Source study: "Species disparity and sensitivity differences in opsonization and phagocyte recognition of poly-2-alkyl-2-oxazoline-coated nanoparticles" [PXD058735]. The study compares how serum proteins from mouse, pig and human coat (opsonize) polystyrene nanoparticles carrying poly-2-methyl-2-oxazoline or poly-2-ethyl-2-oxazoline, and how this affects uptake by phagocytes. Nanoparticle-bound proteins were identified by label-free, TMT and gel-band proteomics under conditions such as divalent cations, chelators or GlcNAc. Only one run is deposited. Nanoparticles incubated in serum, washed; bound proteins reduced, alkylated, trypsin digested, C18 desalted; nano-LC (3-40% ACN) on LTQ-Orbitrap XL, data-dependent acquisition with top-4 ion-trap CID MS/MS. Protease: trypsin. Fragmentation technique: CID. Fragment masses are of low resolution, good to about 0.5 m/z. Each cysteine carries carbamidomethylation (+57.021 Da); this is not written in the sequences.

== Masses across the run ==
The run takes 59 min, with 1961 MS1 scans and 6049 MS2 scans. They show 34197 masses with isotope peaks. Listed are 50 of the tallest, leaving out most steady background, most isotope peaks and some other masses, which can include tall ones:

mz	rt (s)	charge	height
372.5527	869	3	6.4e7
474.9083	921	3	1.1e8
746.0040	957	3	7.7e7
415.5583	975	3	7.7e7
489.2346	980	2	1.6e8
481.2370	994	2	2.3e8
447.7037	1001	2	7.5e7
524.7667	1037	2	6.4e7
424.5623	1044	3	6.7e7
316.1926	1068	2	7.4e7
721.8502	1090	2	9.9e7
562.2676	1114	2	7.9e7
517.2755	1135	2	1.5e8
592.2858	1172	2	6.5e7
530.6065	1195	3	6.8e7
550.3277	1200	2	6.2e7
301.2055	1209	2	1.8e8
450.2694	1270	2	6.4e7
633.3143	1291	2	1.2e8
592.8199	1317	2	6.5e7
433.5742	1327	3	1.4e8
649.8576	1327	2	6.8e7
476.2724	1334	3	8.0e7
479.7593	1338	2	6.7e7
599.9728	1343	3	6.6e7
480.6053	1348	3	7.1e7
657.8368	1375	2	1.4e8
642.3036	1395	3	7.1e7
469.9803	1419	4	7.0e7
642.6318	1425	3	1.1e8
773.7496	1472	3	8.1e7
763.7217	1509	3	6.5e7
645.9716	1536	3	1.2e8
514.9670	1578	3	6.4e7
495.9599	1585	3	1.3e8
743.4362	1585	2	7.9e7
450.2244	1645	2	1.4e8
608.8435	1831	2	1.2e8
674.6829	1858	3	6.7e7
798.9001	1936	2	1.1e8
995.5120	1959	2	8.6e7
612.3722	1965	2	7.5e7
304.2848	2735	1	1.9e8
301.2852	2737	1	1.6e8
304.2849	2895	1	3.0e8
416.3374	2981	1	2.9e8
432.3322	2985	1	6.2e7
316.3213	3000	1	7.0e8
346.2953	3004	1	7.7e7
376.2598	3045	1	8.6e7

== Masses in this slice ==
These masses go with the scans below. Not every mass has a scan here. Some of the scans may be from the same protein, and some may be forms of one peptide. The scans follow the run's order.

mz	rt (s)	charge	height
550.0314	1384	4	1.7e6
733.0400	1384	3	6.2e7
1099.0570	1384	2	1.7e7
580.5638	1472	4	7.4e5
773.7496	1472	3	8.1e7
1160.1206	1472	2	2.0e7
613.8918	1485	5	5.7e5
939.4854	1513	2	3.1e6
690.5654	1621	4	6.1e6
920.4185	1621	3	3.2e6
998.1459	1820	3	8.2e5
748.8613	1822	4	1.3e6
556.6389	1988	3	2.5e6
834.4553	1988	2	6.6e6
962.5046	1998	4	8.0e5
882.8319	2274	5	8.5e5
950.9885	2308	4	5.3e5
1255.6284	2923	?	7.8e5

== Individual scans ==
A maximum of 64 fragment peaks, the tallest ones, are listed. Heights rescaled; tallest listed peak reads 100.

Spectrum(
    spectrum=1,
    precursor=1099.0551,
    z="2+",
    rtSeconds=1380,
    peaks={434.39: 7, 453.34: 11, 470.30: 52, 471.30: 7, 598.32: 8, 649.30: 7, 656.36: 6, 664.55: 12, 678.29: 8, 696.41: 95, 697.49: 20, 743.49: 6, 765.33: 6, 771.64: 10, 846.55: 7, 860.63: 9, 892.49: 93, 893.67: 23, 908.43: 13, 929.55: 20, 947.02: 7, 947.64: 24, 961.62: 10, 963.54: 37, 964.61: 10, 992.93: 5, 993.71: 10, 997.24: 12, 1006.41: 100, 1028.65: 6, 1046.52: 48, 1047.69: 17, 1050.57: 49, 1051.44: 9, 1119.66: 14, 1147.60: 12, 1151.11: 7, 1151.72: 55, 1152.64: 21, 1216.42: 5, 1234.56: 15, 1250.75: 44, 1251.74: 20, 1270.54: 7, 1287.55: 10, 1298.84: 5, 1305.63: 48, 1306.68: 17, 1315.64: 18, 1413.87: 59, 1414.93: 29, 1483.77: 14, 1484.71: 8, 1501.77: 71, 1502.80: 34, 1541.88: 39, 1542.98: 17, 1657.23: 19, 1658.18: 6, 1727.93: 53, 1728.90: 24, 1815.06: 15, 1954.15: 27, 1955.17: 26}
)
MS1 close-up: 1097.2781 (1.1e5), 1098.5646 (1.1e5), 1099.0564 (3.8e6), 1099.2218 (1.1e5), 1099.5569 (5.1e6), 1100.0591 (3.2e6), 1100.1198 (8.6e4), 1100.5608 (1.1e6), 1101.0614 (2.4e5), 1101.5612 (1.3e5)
Best match: GEPVSADKYVTSAPVPEPEPK
Posterior probability: 0.99
Annotated peaks:
y4-NH3 or b5-NH3 453.34
y4 or b5 470.30
b7 656.36
y6-H2O 678.29
y6 696.41
y6+i 697.49
y14^2 771.64
y8 892.49
y8+i 893.67
b9-H2O 929.55
b9 947.64
y9 963.54
y9+i 964.61
y19-H2O^2 997.24
y19^2 1006.41
b10-H2O 1028.65
b10 1046.52
b10+i 1047.69
y10 1050.57
y10+i 1051.44
a11 1119.66
b11 1147.60
y11 1151.72
y11+i 1152.64
b12 1234.56
y12 1250.75
y12+i 1251.74
b13 1305.63
b13+i 1306.68
y13 1413.87
y13+i 1414.93
b15-H2O 1483.77
b15 1501.77
b15+i 1502.80
y14 1541.88
y14+i 1542.98
y16 1727.93
y16+i 1728.90
y17 1815.06

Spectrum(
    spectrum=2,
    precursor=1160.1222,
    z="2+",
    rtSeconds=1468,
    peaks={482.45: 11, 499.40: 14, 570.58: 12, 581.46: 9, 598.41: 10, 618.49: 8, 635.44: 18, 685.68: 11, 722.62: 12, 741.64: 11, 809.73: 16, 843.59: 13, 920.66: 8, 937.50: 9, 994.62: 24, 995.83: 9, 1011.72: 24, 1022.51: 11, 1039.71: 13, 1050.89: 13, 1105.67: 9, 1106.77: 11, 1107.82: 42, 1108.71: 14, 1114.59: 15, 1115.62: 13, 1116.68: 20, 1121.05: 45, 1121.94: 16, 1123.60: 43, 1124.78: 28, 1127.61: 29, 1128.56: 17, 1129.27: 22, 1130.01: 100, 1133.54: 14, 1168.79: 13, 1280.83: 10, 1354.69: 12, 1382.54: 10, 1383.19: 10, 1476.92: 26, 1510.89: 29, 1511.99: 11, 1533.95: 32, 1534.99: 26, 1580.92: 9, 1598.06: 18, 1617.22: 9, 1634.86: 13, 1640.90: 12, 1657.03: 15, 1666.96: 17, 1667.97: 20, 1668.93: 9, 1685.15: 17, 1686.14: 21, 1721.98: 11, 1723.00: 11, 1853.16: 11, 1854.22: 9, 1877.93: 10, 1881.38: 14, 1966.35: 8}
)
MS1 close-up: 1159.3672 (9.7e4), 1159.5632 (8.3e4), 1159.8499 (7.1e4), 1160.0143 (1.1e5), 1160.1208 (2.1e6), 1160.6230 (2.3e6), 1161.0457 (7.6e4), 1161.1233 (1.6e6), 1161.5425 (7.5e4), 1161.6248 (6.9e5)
Best match: RVVSGVSTGPVETLQSSPVTYR
Posterior probability: 0.99
Annotated peaks:
b5-NH3 482.45
b5 499.40
a6 570.58
b6-NH3 581.46
b6 598.41
y5-NH3 618.49
y5 635.44
b7 685.68
y6 722.62
y7 809.73
b9 843.59
y8-NH3 920.66
y8 937.50
b11 1039.71
y9 1050.89
b12 1168.79
y11 1280.83
y13 1476.92
b15 1510.89
b15+i 1511.99
y14 1533.95
y14+i 1534.99
b16-NH3 1580.92
b16 1598.06
y15 1634.86
b17-H2O 1666.96
b17-NH3 1667.97
b17-NH3+i 1668.93
b17 1685.15
b17+i 1686.14
y16 1721.98
y16+i 1723.00
y18 1877.93

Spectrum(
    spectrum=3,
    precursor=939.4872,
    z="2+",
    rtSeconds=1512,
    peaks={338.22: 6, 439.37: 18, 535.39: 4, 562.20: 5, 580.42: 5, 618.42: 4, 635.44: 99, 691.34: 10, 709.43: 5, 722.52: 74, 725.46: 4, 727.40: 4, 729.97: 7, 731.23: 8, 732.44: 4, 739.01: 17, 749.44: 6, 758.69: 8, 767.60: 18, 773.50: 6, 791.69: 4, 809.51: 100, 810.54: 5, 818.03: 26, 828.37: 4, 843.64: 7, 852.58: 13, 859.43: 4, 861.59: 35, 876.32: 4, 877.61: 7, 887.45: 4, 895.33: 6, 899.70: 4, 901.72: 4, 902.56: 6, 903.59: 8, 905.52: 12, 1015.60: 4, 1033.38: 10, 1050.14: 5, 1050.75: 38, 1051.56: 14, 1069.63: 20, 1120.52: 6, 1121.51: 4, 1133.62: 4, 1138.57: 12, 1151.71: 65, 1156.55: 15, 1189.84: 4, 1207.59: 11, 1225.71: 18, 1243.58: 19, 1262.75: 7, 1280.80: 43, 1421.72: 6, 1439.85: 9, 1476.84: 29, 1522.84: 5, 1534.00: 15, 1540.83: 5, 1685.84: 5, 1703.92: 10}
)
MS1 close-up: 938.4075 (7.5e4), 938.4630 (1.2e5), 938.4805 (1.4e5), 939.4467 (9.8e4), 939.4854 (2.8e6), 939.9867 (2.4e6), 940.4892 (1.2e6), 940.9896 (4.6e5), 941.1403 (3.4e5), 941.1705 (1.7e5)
Against scan 2, the neutral mass is about 441.27 Da lighter. The peaks in common include scan 2's y5, y6, y7, y9, y11, y13 and y14. Shifted by that mass: that scan's b12 to 727.40 (b8 here), b15 to 1069.63 (b11 here), b16 to 1156.55 (b12 here), b17 to 1243.58 (b13 here).
Best match: GVSTGPVETLQSSPVTYR
Posterior probability: 0.99
Annotated peaks:
y2 338.22
y3 439.37
b7-H2O 580.42
y5-NH3 618.42
y5 635.44
b8-H2O 709.43
y6 722.52
b8 727.40
y13-H2O^2 729.97
y13^2 739.01
y14-H2O^2 758.69
y14^2 767.60
y7 809.51
y15^2 818.03
b9 828.37
y16-H2O^2 852.58
y16^2 861.59
y9 1050.75
y9+i 1051.56
b11 1069.63
y10-H2O 1133.62
b12-H2O 1138.57
y10 1151.71
b12 1156.55
b13-H2O 1225.71
b13 1243.58
y11-H2O 1262.75
y11 1280.80
b15-H2O 1421.72
b15 1439.85
y13 1476.84
b16-H2O 1522.84
y14 1534.00
b16 1540.83
b17-H2O 1685.84
b17 1703.92

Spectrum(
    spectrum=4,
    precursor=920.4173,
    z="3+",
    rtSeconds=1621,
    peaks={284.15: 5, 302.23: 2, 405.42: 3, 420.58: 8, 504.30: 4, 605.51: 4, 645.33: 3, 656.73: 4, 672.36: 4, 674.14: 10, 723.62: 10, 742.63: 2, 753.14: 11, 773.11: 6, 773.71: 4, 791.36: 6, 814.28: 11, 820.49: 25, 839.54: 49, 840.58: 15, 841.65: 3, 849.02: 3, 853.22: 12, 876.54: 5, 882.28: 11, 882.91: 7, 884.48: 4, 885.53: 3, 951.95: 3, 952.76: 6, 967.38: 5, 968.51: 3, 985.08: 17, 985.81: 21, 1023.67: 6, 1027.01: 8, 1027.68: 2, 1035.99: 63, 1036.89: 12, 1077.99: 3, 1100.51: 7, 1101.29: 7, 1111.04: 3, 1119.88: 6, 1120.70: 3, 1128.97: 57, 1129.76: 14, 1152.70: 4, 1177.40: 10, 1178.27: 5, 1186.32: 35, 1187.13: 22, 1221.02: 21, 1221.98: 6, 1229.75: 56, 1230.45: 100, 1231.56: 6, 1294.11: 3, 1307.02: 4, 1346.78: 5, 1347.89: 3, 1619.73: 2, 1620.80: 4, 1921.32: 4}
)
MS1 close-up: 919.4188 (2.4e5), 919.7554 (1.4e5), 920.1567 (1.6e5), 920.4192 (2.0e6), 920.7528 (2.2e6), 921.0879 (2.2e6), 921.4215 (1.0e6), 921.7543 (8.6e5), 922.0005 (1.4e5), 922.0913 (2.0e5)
Best match: DWSDGETYTCVVGHEALPHTVTER
Posterior probability: 0.99
Annotated peaks:
b2-H2O 284.15
b2 302.23
y7^2 420.58
y5 605.51
y11^2 645.33
b6-H2O 672.36
y12^2 674.14
y13^2 723.62
y20^3 or b20^3 753.14
b7 791.36
y22-H2O^3 814.28
y22^3 820.49
y7 839.54
y7+i 840.58
y15^2 853.22
y23^3 882.28
b17-H2O^2 951.95
y17^2 985.08
y9 1023.67
y18^2 1035.99
b19^2 1077.99
y20^2 or b20^2 1128.97
y10 1152.70
y21^2 1186.32
y22-NH3^2 or y22-H2O^2 1221.02
y22^2 1229.75
y12 1346.78
y12+i 1347.89

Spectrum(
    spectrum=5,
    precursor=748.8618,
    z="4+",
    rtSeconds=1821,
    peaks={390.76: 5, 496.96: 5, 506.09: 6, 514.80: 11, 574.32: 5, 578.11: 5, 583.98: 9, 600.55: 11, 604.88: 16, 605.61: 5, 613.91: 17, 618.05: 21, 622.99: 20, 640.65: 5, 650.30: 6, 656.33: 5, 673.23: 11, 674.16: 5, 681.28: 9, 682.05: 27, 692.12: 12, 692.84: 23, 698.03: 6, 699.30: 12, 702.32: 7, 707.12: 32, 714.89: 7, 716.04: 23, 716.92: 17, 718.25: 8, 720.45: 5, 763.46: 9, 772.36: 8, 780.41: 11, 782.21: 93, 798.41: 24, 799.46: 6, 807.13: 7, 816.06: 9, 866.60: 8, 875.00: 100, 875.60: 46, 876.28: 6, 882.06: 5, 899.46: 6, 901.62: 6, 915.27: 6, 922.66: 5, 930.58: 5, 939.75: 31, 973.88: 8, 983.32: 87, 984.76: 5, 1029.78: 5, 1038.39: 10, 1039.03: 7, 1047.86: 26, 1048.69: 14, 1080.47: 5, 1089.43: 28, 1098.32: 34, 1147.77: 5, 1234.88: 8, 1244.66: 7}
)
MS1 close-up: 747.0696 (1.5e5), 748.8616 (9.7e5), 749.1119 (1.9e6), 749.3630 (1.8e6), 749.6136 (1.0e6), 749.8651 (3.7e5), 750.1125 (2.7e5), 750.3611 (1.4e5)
Best match: LHSM(ox)LTVTESEWLSQSVFTCQVEHK
Posterior probability: 0.98
Annotated peaks:
b9^2 514.80
y9^2 574.32
y14^3 583.98
y10^2 618.05
b11^2 622.99
b6-H2O 681.28
y11^2 682.05
b6 699.30
b12-H2O^2 707.12
b12^2 716.04
b13-H2O^2 763.46
b13^2 772.36
b7-H2O 780.41
y13^2 782.21
b7 798.41
b7+i 799.46
b14^2 816.06
y14^2 875.00
b8 899.46
y15^2 939.75
y16^2 983.32
y17^2 1047.86
y18^2 1098.32
b11 1244.66

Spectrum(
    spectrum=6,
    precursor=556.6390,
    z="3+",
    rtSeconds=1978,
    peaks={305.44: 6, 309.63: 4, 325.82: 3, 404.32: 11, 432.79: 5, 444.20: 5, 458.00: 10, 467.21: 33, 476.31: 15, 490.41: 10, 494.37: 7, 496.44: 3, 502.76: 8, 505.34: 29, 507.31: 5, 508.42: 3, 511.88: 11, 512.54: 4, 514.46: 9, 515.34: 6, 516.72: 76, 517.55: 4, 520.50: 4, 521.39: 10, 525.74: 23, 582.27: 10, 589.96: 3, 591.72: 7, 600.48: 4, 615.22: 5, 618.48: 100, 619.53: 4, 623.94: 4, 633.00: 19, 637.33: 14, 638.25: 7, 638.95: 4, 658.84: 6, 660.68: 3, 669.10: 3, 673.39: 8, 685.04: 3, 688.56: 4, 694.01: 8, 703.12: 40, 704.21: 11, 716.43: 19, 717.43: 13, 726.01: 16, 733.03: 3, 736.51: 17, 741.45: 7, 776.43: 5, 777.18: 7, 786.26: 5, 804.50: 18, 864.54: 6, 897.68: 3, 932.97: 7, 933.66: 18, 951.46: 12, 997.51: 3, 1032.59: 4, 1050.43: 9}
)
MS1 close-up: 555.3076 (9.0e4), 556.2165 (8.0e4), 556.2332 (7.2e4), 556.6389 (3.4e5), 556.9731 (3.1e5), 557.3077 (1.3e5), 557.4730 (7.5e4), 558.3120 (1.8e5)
Best match: APASYFVQSVLTVSAK
Posterior probability: 0.99
Annotated peaks:
y4 404.32
b8^2 432.79
y9-H2O^2 458.00
y9^2 or b9-H2O^2 467.21
b9^2 476.31
b5 490.41
y5 505.34
y10^2 or b10-H2O^2 516.72
b10^2 525.74
b11^2 582.27
y11^2 589.96
y6-H2O 600.48
y6 618.48
y6+i 619.53
b12^2 633.00
b6 637.33
b6+i 638.25
b13-H2O^2 673.39
b14^2 726.01
b7 736.51
y8 804.50
b8 864.54
b9 951.46
b10-H2O 1032.59
b10 1050.43

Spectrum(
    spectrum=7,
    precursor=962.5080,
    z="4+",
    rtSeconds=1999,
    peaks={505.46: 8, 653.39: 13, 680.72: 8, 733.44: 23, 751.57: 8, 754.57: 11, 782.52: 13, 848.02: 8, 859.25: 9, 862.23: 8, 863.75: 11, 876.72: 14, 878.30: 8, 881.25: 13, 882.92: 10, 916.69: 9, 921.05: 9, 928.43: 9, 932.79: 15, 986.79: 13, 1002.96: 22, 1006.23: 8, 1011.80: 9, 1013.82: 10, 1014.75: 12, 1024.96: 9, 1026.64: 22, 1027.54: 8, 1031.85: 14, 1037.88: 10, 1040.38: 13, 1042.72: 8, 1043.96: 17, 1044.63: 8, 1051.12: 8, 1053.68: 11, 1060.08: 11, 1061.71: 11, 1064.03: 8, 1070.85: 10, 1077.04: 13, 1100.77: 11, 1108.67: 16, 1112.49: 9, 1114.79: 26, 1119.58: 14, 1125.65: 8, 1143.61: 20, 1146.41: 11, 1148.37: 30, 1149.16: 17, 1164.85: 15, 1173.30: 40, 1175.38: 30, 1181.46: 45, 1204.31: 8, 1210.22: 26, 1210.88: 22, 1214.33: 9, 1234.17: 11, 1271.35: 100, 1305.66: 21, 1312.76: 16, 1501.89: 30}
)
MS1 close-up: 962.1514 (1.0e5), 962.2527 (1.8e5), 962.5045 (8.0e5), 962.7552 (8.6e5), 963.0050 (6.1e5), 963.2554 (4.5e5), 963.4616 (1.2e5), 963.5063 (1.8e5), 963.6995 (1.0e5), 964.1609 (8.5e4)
Best match: GEPVSADKYVTSAPVPEPEPKAPASYFVQSVLTVSAK as its M+1 isotope
Posterior probability: 0.90
Annotated peaks:
y5 505.46
b13^2 653.39
b15^2 751.57
y24^3 848.02
y9 932.79
y19^2 1011.80
y10-H2O 1013.82
y10-NH3 1014.75
y10 1031.85
y20-H2O^2 1051.12
y20^2 1060.08
b22^2 1125.65
b33^3 1148.37
y22^2 1173.30
b34^3 1181.46
y24^2 1271.35
b13 1305.66
b15 1501.89

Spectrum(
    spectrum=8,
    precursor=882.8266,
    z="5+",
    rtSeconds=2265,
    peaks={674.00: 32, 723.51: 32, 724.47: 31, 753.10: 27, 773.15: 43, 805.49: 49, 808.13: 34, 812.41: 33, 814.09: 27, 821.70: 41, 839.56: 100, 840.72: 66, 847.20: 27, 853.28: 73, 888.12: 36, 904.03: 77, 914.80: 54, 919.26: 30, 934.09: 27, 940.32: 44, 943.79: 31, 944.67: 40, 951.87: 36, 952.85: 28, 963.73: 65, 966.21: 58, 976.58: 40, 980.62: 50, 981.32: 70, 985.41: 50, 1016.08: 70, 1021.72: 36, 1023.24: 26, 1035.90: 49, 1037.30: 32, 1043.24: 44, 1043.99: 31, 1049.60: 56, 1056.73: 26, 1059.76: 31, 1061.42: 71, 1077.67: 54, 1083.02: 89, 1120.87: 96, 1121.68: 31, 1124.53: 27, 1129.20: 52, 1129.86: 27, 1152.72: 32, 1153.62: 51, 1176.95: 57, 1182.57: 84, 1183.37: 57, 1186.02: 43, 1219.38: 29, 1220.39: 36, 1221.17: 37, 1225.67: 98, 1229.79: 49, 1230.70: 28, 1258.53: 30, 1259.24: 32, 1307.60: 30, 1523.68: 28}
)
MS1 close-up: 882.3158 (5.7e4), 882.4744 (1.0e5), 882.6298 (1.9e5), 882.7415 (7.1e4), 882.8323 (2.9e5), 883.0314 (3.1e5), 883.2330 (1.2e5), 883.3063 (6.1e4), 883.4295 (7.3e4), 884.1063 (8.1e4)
Best match: APASYFVQ(deam)SVLTVSAKDWSDGETYTCVVGHEALPHTVTER as its M+1 isotope
Posterior probability: 0.55
Lower-ranked matches: APASYFVQSVLTVSAKDWSDGETYTCVVGHEALPHTVTER as its M+2 isotope (0.30)
The 1 Da shift has two readings: isotope or deamidation.
Annotated peaks, assuming the first:
y20^3 or b15-H2O^2 753.10
y7 839.56
y7+i 840.72
b18^2 976.58
y27^3 1016.08
b20^2 1077.67
b31^3 1129.86
y10 1152.72
y21^2 1186.02
y33-H2O^3 1219.38
b23^2 1221.17
y22^2 1229.79
y34^3 1258.53
y35^3 1307.60

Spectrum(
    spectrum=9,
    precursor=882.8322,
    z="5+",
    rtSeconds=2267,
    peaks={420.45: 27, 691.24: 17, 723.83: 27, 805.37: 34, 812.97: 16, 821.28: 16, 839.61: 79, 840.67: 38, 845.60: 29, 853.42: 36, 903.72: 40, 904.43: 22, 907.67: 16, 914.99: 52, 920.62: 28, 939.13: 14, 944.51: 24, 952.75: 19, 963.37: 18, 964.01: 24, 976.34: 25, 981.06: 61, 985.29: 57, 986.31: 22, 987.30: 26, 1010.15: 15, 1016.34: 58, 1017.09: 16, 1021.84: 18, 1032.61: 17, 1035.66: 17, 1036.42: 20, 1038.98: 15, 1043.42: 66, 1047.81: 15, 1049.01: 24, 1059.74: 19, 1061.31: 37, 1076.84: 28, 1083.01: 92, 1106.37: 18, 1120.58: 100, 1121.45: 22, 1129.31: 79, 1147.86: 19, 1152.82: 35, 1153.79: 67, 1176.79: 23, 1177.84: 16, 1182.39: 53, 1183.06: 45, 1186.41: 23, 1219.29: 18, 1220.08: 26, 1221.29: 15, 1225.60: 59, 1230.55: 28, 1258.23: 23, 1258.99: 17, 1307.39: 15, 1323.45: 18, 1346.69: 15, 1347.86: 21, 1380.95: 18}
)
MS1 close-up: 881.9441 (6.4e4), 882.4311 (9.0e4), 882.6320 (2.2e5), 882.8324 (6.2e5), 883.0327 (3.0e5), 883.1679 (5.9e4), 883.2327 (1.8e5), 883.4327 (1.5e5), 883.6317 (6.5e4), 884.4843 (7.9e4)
Best match: APASYFVQSVLTVSAKDWSDGETYTCVVGHEALPHTVTER as its M+2 isotope
Posterior probability: 0.95
Annotated peaks:
y7^2 420.45
y7 839.61
y7+i 840.67
y16^2 903.72
y24^3 920.62
y8 952.75
y25^3 963.37
y17^2 985.29
b10-H2O 1032.61
y18^2 1035.66
y28^3 1049.01
y30^3 1120.58
y10 1152.82
y32^3 1182.39
y21^2 1186.41
y34^3 1258.23
y12 1346.69

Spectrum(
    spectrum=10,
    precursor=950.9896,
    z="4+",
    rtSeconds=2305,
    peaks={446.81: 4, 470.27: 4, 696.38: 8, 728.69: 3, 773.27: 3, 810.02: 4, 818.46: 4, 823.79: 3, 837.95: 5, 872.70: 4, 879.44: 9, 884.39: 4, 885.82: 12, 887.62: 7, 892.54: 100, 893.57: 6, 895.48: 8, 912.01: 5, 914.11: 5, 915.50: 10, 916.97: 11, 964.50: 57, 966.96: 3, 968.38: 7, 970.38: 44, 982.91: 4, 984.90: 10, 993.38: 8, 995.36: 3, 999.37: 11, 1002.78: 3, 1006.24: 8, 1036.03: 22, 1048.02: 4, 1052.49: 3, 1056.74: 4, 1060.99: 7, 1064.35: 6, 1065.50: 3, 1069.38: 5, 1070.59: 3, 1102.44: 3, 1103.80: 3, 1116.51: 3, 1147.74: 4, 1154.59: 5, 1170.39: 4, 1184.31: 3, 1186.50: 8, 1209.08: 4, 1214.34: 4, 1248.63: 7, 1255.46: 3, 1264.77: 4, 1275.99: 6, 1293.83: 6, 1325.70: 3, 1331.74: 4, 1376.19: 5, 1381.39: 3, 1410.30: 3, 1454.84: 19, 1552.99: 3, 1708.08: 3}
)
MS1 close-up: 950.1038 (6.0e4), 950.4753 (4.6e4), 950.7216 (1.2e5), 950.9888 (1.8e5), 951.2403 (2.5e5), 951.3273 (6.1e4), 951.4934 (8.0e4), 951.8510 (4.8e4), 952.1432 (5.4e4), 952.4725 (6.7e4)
Best match: GFSPADVFVQWLQKGEPVSADKYVTSAPVPEPEPK as its M+1 isotope
Posterior probability: 0.85
Lower-ranked matches: none of these (0.15)
Annotated peaks:
y8^2 446.81
y4 470.27
y6 696.38
y8 892.54
y8+i 893.57
b16^2 895.48
b27-H2O^3 or b27-NH3^3 964.50
b27^3 970.38
b18-H2O^2 or b18-NH3^2 984.90
b18^2 993.38
y19^2 1006.24
b29^3 1036.03
b27^2 1454.84
b29^2 1552.99

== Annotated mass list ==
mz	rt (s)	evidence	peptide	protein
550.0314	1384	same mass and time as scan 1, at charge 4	GEPVSADKYVTSAPVPEPEPK	Ig mu chain C region (A0A8D0SB03)
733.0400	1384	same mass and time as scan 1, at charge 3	GEPVSADKYVTSAPVPEPEPK	Ig mu chain C region (A0A8D0SB03)
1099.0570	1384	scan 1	GEPVSADKYVTSAPVPEPEPK	Ig mu chain C region (A0A8D0SB03)
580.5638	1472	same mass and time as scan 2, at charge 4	RVVSGVSTGPVETLQSSPVTYR	Ig mu chain C region (A0A8D0SB03)
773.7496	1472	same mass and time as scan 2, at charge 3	RVVSGVSTGPVETLQSSPVTYR	Ig mu chain C region (A0A8D0SB03)
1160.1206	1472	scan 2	RVVSGVSTGPVETLQSSPVTYR	Ig mu chain C region (A0A8D0SB03)
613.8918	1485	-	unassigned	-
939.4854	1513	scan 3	GVSTGPVETLQSSPVTYR	Ig mu chain C region (A0A8D0SB03)
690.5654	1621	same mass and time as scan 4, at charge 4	DWSDGETYTCVVGHEALPHTVTER	Ig mu chain C region (A0A8D0SB03)
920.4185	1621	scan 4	DWSDGETYTCVVGHEALPHTVTER	Ig mu chain C region (A0A8D0SB03)
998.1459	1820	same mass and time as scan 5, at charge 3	LHSM(ox)LTVTESEWLSQSVFTCQVEHK	Ig mu chain C region (A0A8D0SB03)
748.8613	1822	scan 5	LHSM(ox)LTVTESEWLSQSVFTCQVEHK	Ig mu chain C region (A0A8D0SB03)
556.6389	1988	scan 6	APASYFVQSVLTVSAK	Ig mu chain C region (A0A8D0SB03)
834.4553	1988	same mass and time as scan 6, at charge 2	APASYFVQSVLTVSAK	Ig mu chain C region (A0A8D0SB03)
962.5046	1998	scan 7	GEPVSADKYVTSAPVPEPEPKAPASYFVQSVLTVSAK as its M+1 isotope	Ig mu chain C region (A0A8D0SB03)
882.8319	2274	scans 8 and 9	APASYFVQSVLTVSAKDWSDGETYTCVVGHEALPHTVTER as its M+2 isotope	Ig mu chain C region (A0A8D0SB03)
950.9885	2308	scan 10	GFSPADVFVQWLQKGEPVSADKYVTSAPVPEPEPK as its M+1 isotope	Ig mu chain C region (A0A8D0SB03)
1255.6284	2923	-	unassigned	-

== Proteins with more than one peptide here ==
- Scans 1, 2, 3, 4, 5, 6, 7, 8, 9 and 10: 9 peptides of Ig mu chain C region (A0A8D0SB03, Sus scrofa). These scans cover residues 227-273 and 426-500 of its 526 residues.